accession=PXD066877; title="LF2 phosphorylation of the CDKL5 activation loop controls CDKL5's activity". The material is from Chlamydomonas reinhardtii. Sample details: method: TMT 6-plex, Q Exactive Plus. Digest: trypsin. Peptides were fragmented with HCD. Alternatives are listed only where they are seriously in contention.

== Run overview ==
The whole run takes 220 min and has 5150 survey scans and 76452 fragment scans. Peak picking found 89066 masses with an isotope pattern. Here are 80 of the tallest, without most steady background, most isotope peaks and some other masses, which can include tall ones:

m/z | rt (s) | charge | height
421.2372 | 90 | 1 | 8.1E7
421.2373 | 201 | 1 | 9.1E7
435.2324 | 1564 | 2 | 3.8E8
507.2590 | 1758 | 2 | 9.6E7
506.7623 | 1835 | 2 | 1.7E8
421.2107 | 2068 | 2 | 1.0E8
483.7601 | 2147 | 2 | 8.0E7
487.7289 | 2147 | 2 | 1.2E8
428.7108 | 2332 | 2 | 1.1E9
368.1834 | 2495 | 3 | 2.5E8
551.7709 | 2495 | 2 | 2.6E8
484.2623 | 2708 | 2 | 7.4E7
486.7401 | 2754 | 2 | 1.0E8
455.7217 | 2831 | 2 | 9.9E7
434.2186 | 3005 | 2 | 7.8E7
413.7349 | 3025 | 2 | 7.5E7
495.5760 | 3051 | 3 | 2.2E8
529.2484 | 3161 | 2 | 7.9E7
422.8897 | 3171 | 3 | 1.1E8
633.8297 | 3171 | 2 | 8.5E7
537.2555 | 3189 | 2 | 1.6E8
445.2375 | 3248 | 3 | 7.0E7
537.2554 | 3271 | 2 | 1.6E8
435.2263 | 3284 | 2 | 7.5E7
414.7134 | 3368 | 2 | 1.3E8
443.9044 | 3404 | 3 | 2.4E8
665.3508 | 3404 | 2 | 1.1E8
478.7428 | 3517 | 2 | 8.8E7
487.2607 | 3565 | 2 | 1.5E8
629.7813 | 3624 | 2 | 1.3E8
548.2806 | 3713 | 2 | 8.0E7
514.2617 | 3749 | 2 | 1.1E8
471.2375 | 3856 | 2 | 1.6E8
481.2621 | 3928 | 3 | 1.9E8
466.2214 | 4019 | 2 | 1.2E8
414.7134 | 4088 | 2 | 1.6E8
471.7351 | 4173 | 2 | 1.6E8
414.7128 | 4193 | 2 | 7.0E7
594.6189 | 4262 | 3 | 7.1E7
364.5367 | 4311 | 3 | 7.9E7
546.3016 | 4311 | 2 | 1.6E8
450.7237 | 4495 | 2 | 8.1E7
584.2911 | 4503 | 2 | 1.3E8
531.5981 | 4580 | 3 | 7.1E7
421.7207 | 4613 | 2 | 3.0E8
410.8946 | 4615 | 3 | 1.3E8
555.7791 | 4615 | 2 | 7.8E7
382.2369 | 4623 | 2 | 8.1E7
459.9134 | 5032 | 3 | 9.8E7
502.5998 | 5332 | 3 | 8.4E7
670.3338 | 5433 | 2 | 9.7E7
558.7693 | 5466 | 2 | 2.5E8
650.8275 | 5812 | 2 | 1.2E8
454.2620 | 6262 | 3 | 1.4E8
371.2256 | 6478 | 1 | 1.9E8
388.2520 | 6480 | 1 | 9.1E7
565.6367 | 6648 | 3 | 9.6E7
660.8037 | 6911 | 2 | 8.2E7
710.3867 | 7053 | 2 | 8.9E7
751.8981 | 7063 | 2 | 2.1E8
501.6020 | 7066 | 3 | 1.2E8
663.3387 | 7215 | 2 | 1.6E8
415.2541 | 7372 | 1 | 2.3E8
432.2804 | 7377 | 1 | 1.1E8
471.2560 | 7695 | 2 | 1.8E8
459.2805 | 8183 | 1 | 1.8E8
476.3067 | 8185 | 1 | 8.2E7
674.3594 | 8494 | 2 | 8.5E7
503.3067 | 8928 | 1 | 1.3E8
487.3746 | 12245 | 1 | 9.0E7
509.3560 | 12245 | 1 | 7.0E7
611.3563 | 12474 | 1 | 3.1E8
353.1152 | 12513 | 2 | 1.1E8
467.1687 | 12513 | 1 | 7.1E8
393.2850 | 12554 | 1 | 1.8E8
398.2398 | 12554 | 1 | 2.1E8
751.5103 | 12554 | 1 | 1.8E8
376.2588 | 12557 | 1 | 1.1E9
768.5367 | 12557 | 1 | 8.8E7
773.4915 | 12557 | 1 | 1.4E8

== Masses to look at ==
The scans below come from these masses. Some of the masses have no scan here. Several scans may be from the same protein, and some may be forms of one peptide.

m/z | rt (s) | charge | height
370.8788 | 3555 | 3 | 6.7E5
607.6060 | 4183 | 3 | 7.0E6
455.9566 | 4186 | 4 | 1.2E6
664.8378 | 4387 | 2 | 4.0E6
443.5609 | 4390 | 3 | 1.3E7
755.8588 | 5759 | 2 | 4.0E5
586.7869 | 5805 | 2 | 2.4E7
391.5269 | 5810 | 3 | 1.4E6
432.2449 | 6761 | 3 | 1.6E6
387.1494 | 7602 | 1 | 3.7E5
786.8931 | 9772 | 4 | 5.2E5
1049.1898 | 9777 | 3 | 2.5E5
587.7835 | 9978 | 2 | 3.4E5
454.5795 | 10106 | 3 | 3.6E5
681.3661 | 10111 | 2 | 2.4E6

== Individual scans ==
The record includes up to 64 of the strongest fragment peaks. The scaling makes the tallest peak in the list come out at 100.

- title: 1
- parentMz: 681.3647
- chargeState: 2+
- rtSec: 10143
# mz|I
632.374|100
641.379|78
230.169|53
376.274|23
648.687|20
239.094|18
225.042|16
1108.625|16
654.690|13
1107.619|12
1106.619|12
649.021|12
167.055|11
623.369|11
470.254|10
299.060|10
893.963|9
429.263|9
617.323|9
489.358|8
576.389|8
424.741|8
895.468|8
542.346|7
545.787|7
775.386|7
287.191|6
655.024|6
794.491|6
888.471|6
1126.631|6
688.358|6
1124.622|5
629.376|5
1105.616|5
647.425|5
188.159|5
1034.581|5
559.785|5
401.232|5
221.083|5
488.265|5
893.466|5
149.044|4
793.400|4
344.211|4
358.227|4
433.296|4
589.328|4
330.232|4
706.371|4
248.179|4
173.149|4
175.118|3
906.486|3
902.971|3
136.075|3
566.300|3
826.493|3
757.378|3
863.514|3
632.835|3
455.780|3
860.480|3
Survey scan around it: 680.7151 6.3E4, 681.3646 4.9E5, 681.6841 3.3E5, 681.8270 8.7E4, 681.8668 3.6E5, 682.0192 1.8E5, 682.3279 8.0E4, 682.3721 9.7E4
Best candidate: [TMT6plex]-GGGS[Phospho]FASLK[TMT6plex], 99%
Identified fragments: 376.274 (y1); 489.358 (y2); 576.389 (y3); 647.425 (y4); 794.491 (y5); 287.191 (b1); 344.211 (b2); 401.232 (b3); 863.514 (y6-H3PO4); 470.254 (b4-H3PO4); 617.323 (b5-H3PO4); 688.358 (b6-H3PO4); 775.386 (b7-H3PO4); 888.471 (b8-H3PO4); 632.374 (prec-H3PO4 2+); 230.169 (cleaved tag)

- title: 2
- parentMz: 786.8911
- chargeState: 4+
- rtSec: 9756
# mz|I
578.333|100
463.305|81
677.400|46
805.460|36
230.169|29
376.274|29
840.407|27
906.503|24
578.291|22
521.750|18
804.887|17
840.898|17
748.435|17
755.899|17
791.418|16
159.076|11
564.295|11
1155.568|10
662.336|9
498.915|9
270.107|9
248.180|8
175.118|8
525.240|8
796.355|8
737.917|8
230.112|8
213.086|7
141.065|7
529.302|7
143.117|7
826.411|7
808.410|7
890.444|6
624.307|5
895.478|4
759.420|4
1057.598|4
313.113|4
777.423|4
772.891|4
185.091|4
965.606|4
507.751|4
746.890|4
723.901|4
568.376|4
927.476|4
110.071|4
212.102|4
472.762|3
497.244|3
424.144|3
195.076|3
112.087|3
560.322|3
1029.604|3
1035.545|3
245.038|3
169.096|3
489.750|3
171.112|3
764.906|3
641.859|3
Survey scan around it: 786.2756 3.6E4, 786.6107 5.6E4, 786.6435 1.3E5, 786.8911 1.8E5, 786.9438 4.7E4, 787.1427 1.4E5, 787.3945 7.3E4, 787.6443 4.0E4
Best candidate: [TMT6plex]-RLS[Phospho]TM[Oxidation]QLPAGGGGGAVGDGTETGAVDSK[TMT6plex] with an M+1 precursor, 60% / [TMT6plex]-RLST[Phospho]M[Oxidation]QLPAGGGGGAVGDGTETGAVDSK[TMT6plex] with an M+1 precursor, 40%
Localization is not certain.
Identified fragments under the best match: 376.274 (y1); 463.305 (y2); 578.333 (y3); 677.400 (y4); 748.435 (y5); 805.460 (y6); 906.503 (y7); 1035.545 (y8); 521.750 (b6 2+); 1155.568 (b7); 578.291 (b7 2+); 662.336 (b9 2+); 804.887 (b14 2+); 840.407 (b15 2+); 560.322 (y3-H2O); 568.376 (b3-H3PO4); 472.762 (b6-H3PO4 2+); 1057.598 (b7-H3PO4); 529.302 (b7-H3PO4 2+); 641.859 (b10-H3PO4 2+); 755.899 (b14-H3PO4 2+); 791.418 (b15-H3PO4 2+); 141.065 (int GT-H2O); 143.117 (int AV-CO); 159.076 (int GT); 169.096 (int PA); 171.112 (int AV); 212.102 (int TGA-H2O); 230.112 (int TGA); 112.087 (imm R-NH3); 230.169 (cleaved tag)

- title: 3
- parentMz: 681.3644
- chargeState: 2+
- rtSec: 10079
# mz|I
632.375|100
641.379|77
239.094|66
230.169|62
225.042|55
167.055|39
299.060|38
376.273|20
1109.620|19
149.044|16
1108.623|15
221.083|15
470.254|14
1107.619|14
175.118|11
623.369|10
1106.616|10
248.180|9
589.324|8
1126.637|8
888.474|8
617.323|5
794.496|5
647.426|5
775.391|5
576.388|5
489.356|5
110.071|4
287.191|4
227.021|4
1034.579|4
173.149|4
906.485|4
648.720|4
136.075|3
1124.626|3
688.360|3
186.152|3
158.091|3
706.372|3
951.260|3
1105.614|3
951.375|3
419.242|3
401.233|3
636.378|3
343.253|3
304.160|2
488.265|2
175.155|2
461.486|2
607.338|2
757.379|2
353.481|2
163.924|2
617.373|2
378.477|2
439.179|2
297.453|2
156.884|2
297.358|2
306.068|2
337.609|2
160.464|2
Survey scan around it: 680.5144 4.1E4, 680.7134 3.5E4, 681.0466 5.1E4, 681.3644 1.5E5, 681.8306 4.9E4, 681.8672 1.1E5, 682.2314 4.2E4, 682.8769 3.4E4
Same precursor as scan 1. The peaks in common include scan 1's b1, b3, y1, y2, y3, y4 and y5.
Best candidate: [TMT6plex]-GGGS[Phospho]FASLK[TMT6plex], 99%
Identified fragments: 376.273 (y1); 489.356 (y2); 576.388 (y3); 647.426 (y4); 794.496 (y5); 287.191 (b1); 401.233 (b3); 470.254 (b4-H3PO4); 617.323 (b5-H3PO4); 688.360 (b6-H3PO4); 775.391 (b7-H3PO4); 888.474 (b8-H3PO4); 632.375 (prec-H3PO4 2+); 230.169 (cleaved tag)

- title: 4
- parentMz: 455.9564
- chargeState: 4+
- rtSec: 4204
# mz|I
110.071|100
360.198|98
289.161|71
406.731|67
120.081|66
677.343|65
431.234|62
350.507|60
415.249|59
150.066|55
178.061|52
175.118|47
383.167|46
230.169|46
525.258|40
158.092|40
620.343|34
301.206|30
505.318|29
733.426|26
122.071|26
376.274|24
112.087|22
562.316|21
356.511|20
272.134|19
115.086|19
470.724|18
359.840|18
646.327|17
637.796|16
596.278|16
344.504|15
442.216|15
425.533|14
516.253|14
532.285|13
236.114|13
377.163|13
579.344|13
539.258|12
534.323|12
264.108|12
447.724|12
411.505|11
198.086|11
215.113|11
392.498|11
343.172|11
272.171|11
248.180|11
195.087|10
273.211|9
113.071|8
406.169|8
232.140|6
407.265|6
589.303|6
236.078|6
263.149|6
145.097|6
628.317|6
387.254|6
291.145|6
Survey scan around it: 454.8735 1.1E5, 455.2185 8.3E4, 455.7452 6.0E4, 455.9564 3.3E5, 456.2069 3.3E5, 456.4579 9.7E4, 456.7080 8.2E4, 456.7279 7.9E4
Best candidate: [TMT6plex]-ANFDHS[Phospho]GHGGTAAGGR, 99%
Identified fragments: 175.118 (y1); 232.140 (y2); 289.161 (y3); 360.198 (y4); 431.234 (y5); 532.285 (y6); 589.303 (y7); 646.327 (y8); 301.206 (b1); 415.249 (b2); 562.316 (b3); 677.343 (b4); 392.498 (b8 3+); 411.505 (b9 3+); 158.092 (y1-NH3); 215.113 (y2-NH3); 272.134 (y3-NH3); 343.172 (y4-NH3); 628.317 (y8-H2O); 442.216 (b6-H3PO4 2+); 470.724 (b7-H3PO4 2+); 539.258 (b8-H3PO4 2+); 596.278 (b10-H3PO4 2+); 273.211 (a1); 387.254 (a2); 534.323 (a3); 195.087 (int GH); 110.071 (imm H); 112.087 (imm R-NH3); 120.081 (imm F); 230.169 (cleaved tag)

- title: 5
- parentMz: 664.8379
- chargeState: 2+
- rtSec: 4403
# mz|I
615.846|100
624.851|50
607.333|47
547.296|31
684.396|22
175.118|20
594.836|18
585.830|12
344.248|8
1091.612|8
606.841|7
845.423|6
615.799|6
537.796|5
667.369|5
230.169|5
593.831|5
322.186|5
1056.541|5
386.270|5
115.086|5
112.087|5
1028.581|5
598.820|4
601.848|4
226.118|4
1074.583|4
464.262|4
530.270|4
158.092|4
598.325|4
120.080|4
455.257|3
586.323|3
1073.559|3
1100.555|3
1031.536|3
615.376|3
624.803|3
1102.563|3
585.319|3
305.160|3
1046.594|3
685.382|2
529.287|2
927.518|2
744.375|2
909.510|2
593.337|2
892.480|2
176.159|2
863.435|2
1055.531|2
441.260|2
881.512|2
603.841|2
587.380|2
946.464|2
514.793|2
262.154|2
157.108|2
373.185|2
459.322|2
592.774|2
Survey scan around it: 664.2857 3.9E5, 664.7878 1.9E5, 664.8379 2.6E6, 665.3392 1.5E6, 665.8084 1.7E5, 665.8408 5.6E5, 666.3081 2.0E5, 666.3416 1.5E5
Best candidate: [TMT6plex]-RTQS[Phospho]PQFR, 98%
Identified fragments: 175.118 (y1); 322.186 (y2); 547.296 (y4); 386.270 (b1); 615.376 (b3); 157.108 (y1-H2O); 158.092 (y1-NH3); 305.160 (y2-NH3); 529.287 (y4-H2O); 530.270 (y4-NH3); 744.375 (y6-H3PO4); 845.423 (y7-H3PO4); 684.396 (b4-H3PO4); 909.510 (b6-H3PO4); 455.257 (b6-H3PO4 2+); 459.322 (a2); 587.380 (a3); 615.846 (prec-H3PO4 2+); 226.118 (int PQ); 373.185 (int PQF); 112.087 (imm R-NH3); 120.080 (imm F); 230.169 (cleaved tag)

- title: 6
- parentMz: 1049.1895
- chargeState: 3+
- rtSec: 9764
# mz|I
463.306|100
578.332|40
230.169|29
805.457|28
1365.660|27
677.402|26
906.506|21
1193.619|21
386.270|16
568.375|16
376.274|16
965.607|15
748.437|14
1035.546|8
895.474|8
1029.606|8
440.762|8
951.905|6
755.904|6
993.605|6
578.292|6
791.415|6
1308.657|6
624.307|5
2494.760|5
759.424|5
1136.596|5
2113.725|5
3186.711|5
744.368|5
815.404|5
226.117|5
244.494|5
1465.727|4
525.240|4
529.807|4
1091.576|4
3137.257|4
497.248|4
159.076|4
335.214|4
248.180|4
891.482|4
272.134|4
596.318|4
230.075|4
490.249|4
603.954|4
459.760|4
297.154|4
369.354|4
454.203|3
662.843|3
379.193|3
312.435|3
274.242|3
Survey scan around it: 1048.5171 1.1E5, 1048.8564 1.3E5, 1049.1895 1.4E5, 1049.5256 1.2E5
Best candidate: [TMT6plex]-RLS[Phospho]TM[Oxidation]QLPAGGGGGAVGDGTETGAVDSK[TMT6plex] with an M+2 precursor, 85% / [TMT6plex]-RLST[Phospho]M[Oxidation]QLPAGGGGGAVGDGTETGAVDSK[TMT6plex] with an M+2 precursor, 15%
Localization is not certain.
Identified fragments under the best match: 376.274 (y1); 463.306 (y2); 578.332 (y3); 677.402 (y4); 748.437 (y5); 805.457 (y6); 906.506 (y7); 1035.546 (y8); 1136.596 (y9); 1193.619 (y10); 1365.660 (y12); 386.270 (b1); 578.292 (b7 2+); 568.375 (b3-H3PO4); 335.214 (b4-H3PO4 2+); 1091.576 (b7-CH4SO); 755.904 (b14-H3PO4 2+); 791.415 (b15-H3PO4 2+); 159.076 (int GT); 226.117 (int PAG); 230.075 (int GDG); 230.169 (cleaved tag)

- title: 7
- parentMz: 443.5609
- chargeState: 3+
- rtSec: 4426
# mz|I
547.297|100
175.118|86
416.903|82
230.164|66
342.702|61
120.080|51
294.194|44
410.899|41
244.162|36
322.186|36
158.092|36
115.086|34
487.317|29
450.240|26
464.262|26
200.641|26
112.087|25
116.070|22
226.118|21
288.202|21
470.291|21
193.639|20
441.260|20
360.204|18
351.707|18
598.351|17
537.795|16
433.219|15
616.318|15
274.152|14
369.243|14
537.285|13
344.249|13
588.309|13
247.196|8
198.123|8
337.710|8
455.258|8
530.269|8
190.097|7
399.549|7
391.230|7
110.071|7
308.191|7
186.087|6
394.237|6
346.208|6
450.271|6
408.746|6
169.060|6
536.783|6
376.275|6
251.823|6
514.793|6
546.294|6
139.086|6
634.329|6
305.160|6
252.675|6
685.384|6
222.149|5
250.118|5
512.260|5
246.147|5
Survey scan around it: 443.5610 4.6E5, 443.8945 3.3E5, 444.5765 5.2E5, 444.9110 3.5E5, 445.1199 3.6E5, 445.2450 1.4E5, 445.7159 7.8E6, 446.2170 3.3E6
The same neutral mass as scan 5, in a different charge state and at about the same time. The peaks in common include that scan's y1, y2 and y4.
Best candidate: [TMT6plex]-RTQS[Phospho]PQFR, 99%
Identified fragments: 175.118 (y1); 322.186 (y2); 450.240 (y3); 547.297 (y4); 274.152 (y4 2+); 193.639 (b1 2+); 487.317 (b2); 244.162 (b2 2+); 308.191 (b3 2+); 158.092 (y1-NH3); 305.160 (y2-NH3); 433.219 (y3-NH3); 530.269 (y4-NH3); 616.318 (y5-H3PO4); 470.291 (b2-NH3); 598.351 (b3-NH3); 342.702 (b4-H3PO4 2+); 391.230 (b5-H3PO4 2+); 455.258 (b6-H3PO4 2+); 410.899 (prec-H3PO4 3+); 198.123 (int PQ-CO); 226.118 (int PQ); 112.087 (imm R-NH3); 120.080 (imm F)

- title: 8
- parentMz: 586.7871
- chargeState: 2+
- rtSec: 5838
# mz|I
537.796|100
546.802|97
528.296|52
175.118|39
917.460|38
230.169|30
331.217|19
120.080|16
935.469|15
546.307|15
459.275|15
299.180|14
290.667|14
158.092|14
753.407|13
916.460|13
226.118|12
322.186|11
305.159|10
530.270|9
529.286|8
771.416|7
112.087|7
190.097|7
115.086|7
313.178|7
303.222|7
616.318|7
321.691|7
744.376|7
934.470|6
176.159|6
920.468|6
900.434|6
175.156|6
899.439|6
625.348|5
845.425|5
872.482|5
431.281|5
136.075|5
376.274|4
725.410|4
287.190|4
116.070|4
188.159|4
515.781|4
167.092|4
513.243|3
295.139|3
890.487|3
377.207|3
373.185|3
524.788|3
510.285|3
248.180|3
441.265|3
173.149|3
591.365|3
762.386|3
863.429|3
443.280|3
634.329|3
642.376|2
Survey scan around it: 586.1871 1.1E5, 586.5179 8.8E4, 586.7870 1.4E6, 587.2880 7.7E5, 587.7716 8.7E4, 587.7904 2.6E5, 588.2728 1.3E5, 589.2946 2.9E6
Relative to scan 7, this peptide measures about 156.10 Da lighter. Shared peaks include that scan's y1 and y2. Shifted by that mass: scan 7's b2 to 331.217 (b1 here).
Best candidate: [TMT6plex]-TQS[Phospho]PQFR, 99%
Identified fragments: 175.118 (y1); 322.186 (y2); 331.217 (b1); 459.275 (b2); 158.092 (y1-NH3); 305.159 (y2-NH3); 529.286 (y4-H2O); 530.270 (y4-NH3); 616.318 (y5-H3PO4); 744.376 (y6-H3PO4); 441.265 (b2-H2O); 528.296 (b3-H3PO4); 625.348 (b4-H3PO4); 753.407 (b5-H3PO4); 303.222 (a1); 431.281 (a2); 537.796 (prec-H3PO4 2+); 226.118 (int PQ); 373.185 (int PQF); 112.087 (imm R-NH3); 120.080 (imm F); 230.169 (cleaved tag)

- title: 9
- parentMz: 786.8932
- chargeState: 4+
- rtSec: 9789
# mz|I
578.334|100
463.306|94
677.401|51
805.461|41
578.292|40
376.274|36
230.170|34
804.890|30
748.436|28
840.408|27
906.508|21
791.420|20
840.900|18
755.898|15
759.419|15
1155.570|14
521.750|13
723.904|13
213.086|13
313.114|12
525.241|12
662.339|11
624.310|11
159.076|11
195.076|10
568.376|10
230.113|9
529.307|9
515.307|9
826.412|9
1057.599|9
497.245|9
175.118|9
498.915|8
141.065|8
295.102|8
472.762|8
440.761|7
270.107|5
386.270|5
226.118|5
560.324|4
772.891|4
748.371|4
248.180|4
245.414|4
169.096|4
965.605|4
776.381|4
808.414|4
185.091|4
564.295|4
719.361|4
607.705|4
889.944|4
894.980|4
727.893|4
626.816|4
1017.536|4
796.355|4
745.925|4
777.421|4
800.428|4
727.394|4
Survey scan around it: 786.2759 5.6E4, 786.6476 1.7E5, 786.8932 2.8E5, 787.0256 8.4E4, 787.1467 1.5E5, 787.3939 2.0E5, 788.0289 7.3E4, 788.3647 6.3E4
Best candidate: [TMT6plex]-RLS[Phospho]TM[Oxidation]QLPAGGGGGAVGDGTETGAVDSK[TMT6plex] with an M+1 precursor, 75% / [TMT6plex]-RLST[Phospho]M[Oxidation]QLPAGGGGGAVGDGTETGAVDSK[TMT6plex] with an M+1 precursor, 20%
Localization is not certain.
Identified fragments under the best match: 376.274 (y1); 463.306 (y2); 578.334 (y3); 677.401 (y4); 748.436 (y5); 805.461 (y6); 906.508 (y7); 386.270 (b1); 521.750 (b6 2+); 1155.570 (b7); 578.292 (b7 2+); 626.816 (b8 2+); 662.339 (b9 2+); 719.361 (b11 2+); 776.381 (b13 2+); 804.890 (b14 2+); 840.408 (b15 2+); 889.944 (b16 2+); 560.324 (y3-H2O); 1017.536 (y8-H2O); 568.376 (b3-H3PO4); 472.762 (b6-H3PO4 2+); 1057.599 (b7-H3PO4); 529.307 (b7-H3PO4 2+); 727.394 (b13-H3PO4 2+); 755.898 (b14-H3PO4 2+); 791.420 (b15-H3PO4 2+); 141.065 (int GT-H2O); 159.076 (int GT); 169.096 (int PA); 226.118 (int PAG); 230.113 (int TGA); 230.170 (cleaved tag); 727.893 (b13-H3PO4 2+ 13C)

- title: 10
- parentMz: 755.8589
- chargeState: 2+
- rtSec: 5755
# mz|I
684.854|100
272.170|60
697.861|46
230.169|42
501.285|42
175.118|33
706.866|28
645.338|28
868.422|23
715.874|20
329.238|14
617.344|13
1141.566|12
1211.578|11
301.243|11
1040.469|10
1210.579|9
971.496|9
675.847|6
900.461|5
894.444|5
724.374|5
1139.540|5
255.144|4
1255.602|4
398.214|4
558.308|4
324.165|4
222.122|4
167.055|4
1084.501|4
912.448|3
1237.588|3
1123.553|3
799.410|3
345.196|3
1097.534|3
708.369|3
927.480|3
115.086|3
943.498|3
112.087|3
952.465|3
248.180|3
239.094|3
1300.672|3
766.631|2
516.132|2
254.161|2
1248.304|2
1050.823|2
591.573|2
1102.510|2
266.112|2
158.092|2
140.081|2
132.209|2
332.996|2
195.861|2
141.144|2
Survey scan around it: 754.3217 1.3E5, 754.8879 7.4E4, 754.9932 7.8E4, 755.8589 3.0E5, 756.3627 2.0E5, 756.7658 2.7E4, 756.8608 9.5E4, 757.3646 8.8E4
Best candidate: [TMT6plex]-VGDGSPGTATS[Phospho]PR, 98%
Identified fragments: 175.118 (y1); 272.170 (y2); 329.238 (b1); 501.285 (b3); 558.308 (b4); 645.338 (b5); 799.410 (b7); 900.461 (b8); 971.496 (b9); 158.092 (y1-NH3); 254.161 (y2-H2O); 255.144 (y2-NH3); 912.448 (y10-H3PO4); 1084.501 (y12-H3PO4); 724.374 (b6-H2O); 1141.566 (b11-H3PO4); 301.243 (a1); 617.344 (a5); 943.498 (a9); 706.866 (prec-H3PO4 2+); 112.087 (imm R-NH3); 230.169 (cleaved tag)

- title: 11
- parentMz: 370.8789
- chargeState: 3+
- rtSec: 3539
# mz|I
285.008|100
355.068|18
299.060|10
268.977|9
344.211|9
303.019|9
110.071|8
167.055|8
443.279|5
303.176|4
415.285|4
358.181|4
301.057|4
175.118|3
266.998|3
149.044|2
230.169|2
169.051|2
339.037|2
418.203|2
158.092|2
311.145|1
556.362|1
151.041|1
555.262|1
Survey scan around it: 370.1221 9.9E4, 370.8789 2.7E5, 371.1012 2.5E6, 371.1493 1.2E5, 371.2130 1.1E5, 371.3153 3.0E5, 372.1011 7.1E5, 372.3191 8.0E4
Best candidate: [TMT6plex]-NVIHDGAR, 99%
Identified fragments: 175.118 (y1); 303.176 (y3); 418.203 (y4); 555.262 (y5); 344.211 (b1); 443.279 (b2); 556.362 (b3); 158.092 (y1-NH3); 415.285 (a2); 110.071 (imm H); 230.169 (cleaved tag)

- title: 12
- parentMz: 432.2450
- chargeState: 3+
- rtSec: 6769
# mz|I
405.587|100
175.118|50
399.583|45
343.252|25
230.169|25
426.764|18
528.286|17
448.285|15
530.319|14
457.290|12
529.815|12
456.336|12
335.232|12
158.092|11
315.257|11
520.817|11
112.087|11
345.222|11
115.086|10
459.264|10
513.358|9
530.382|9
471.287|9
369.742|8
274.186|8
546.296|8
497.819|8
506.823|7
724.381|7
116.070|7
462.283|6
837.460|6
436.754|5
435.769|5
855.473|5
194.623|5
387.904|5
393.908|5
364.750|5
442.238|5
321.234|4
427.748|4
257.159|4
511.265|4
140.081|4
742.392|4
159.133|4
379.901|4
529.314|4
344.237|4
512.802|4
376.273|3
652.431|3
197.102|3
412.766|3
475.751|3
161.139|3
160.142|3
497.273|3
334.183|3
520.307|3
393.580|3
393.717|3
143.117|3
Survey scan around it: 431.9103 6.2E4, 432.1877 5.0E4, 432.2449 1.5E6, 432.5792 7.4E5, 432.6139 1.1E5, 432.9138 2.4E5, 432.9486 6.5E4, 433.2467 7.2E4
Best candidate: [TMT6plex]-LLGRS[Phospho]NAVR, 50% / [TMT6plex]-ILGRS[Phospho]NAVR, 50%
These differ only by I and L, which have the same mass.
Identified fragments under the best match: 175.118 (y1); 274.186 (y2); 345.222 (y3); 459.264 (y4); 343.252 (b1); 456.336 (b2); 513.358 (b3); 335.232 (b4 2+); 475.751 (b6 2+); 511.265 (b7 2+); 158.092 (y1-NH3); 257.159 (y2-NH3); 442.238 (y4-NH3); 528.286 (y5-H3PO4); 427.748 (y8-H3PO4 2+); 652.431 (b4-NH3); 369.742 (b5-H3PO4 2+); 426.764 (b6-H3PO4 2+); 462.283 (b7-H3PO4 2+); 315.257 (a1); 399.583 (prec-H3PO4 3+); 112.087 (imm R-NH3); 230.169 (cleaved tag)

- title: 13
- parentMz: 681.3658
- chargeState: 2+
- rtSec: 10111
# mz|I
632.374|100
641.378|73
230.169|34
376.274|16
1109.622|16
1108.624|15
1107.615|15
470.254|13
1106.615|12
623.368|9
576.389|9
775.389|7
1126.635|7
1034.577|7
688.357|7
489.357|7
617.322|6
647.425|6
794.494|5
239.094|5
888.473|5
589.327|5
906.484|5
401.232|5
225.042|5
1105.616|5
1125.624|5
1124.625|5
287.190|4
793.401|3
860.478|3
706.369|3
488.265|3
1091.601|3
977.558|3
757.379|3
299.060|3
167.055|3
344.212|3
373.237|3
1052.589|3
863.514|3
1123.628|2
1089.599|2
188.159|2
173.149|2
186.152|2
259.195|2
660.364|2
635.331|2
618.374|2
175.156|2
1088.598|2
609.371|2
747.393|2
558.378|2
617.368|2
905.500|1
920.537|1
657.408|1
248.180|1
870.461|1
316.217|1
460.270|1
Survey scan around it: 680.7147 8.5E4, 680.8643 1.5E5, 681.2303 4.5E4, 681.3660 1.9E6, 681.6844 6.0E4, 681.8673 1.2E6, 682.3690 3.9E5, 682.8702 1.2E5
Same precursor as scan 1. Shared peaks include scan 1's b1, b2, b3, y1, y2, y3, y4 and y5.
Best candidate: [TMT6plex]-GGGS[Phospho]FASLK[TMT6plex], 99%
Identified fragments: 376.274 (y1); 489.357 (y2); 576.389 (y3); 647.425 (y4); 794.494 (y5); 287.190 (b1); 344.212 (b2); 401.232 (b3); 558.378 (y3-H2O); 863.514 (y6-H3PO4); 920.537 (y7-H3PO4); 977.558 (y8-H3PO4); 470.254 (b4-H3PO4); 617.322 (b5-H3PO4); 688.357 (b6-H3PO4); 775.389 (b7-H3PO4); 888.473 (b8-H3PO4); 259.195 (a1); 316.217 (a2); 373.237 (a3); 632.374 (prec-H3PO4 2+); 230.169 (cleaved tag)

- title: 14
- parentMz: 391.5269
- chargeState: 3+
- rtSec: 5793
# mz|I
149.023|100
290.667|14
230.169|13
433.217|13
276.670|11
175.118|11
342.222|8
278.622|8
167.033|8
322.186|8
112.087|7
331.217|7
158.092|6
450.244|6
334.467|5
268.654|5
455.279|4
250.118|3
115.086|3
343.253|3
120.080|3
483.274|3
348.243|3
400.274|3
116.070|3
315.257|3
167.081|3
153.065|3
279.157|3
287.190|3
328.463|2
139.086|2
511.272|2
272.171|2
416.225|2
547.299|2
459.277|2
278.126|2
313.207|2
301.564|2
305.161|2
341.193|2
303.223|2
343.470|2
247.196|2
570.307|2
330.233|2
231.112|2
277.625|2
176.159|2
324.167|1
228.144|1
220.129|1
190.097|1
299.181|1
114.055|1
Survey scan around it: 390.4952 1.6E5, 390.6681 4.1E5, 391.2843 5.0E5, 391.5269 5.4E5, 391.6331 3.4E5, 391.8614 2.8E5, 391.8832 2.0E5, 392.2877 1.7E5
The same neutral mass as scan 8, in a different charge state. The peaks in common include scan 8's b1, b2, y1 and y2.
Best candidate: [TMT6plex]-TQS[Phospho]PQFR, 99%
Identified fragments: 175.118 (y1); 322.186 (y2); 450.244 (y3); 547.299 (y4); 331.217 (b1); 459.277 (b2); 158.092 (y1-NH3); 305.161 (y2-NH3); 433.217 (y3-NH3); 303.223 (a1); 112.087 (imm R-NH3); 120.080 (imm F); 230.169 (cleaved tag)

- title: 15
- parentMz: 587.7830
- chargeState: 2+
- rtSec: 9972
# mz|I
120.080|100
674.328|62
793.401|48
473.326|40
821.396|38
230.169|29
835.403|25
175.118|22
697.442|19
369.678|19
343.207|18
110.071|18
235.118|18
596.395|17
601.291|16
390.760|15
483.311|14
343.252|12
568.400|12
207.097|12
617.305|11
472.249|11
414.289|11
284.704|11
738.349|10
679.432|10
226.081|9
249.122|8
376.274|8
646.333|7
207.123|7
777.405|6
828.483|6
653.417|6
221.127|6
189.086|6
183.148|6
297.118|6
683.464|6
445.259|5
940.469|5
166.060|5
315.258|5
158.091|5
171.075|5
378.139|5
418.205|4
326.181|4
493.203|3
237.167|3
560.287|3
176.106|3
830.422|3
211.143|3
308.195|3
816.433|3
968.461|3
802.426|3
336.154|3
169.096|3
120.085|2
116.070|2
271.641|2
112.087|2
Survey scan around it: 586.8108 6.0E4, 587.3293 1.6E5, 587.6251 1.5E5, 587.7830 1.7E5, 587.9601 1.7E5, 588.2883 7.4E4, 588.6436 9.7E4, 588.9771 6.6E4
Best candidate: [TMT6plex]-NESGGFFTS, 55%
Identified fragments: 207.097 (y2); 560.287 (b3); 617.305 (b4); 674.328 (b5); 821.396 (b6); 968.461 (b7); 189.086 (y2-H2O); 336.154 (y3-H2O); 445.259 (a2); 646.333 (a5); 793.401 (a6); 940.469 (a7); 120.080 (imm F); 230.169 (cleaved tag)

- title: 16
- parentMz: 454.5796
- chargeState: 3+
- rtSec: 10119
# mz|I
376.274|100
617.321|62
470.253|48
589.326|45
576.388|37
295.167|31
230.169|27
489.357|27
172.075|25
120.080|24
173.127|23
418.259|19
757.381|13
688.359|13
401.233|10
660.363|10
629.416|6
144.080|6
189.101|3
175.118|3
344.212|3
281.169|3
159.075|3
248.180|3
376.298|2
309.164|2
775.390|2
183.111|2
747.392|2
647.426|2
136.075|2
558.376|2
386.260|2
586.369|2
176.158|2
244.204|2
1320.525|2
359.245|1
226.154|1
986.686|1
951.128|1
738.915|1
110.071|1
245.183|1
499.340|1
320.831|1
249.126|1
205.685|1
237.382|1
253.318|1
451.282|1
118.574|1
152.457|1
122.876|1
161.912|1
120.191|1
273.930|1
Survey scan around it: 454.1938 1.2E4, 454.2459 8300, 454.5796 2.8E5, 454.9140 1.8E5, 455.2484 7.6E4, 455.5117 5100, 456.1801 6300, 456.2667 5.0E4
Same neutral mass as scan 13, in a different charge state and at about the same time. The peaks in common include scan 13's b2, b3, y1, y2, y3 and y4.
Best candidate: [TMT6plex]-GGGS[Phospho]FASLK[TMT6plex], 99%
Identified fragments: 376.274 (y1); 489.357 (y2); 245.183 (y2 2+); 576.388 (y3); 647.426 (y4); 344.212 (b2); 401.233 (b3); 359.245 (y1-NH3); 558.376 (y3-H2O); 629.416 (y4-H2O); 470.253 (b4-H3PO4); 617.321 (b5-H3PO4); 688.359 (b6-H3PO4); 775.390 (b7-H3PO4); 159.075 (int AS); 120.080 (imm F); 230.169 (cleaved tag)

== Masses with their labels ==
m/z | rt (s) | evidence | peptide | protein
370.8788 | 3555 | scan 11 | [TMT6plex]-NVIHDGAR | Uncharacterized protein (A0A2K3DTN6)
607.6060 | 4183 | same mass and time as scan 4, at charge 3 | [TMT6plex]-ANFDHS[Phospho]GHGGTAAGGR | PAS domain-containing protein (A0A2K3DGK9)
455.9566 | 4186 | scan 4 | [TMT6plex]-ANFDHS[Phospho]GHGGTAAGGR | PAS domain-containing protein (A0A2K3DGK9)
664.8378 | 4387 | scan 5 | [TMT6plex]-RTQS[Phospho]PQFR | Uridine kinase (A0A2K3CV13)
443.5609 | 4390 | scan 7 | [TMT6plex]-RTQS[Phospho]PQFR | Uridine kinase (A0A2K3CV13)
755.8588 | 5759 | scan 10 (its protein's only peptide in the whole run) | [TMT6plex]-VGDGSPGTATS[Phospho]PR | Serine aminopeptidase S33 domain-containing protein (A0A2K3DJQ4) (rests on one peptide)
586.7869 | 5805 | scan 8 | [TMT6plex]-TQS[Phospho]PQFR | Uridine kinase (A0A2K3CV13)
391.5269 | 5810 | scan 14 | [TMT6plex]-TQS[Phospho]PQFR | Uridine kinase (A0A2K3CV13)
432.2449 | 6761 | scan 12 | [TMT6plex]-LLGRS[Phospho]NAVR (I or L uncertain) | PAS domain-containing protein (A0A2K3DGK9)
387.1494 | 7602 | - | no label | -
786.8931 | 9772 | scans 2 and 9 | [TMT6plex]-RLS[Phospho]TM[Oxidation]QLPAGGGGGAVGDGTETGAVDSK[TMT6plex] with an M+1 precursor (site uncertain) | PAS domain-containing protein (A0A2K3DGK9)
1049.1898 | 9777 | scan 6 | [TMT6plex]-RLS[Phospho]TM[Oxidation]QLPAGGGGGAVGDGTETGAVDSK[TMT6plex] with an M+2 precursor (site uncertain) | PAS domain-containing protein (A0A2K3DGK9)
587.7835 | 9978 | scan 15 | [TMT6plex]-NESGGFFTS (uncertain) | Uncharacterized protein (A0A2K3DTN6), if the peptide is right
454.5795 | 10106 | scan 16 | [TMT6plex]-GGGS[Phospho]FASLK[TMT6plex] | PAS domain-containing protein (A0A2K3DGK9)
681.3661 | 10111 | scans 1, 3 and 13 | [TMT6plex]-GGGS[Phospho]FASLK[TMT6plex] | PAS domain-containing protein (A0A2K3DGK9)

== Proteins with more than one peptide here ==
- Scans 1, 2, 3, 4, 6, 9, 12, 13 and 16: 4 peptides of PAS domain-containing protein (CHLRE_08g362050v5, A0A2K3DGK9). These scans cover residues 2297-2312, 2398-2406, 2803-2830 and 2844-2852 of its 2854 residues.
- Scans 5, 7, 8 and 14: 2 peptides of Uridine kinase (CHLRE_16g681850v5, A0A2K3CV13). These scans cover residues 24-31 of its 455 residues.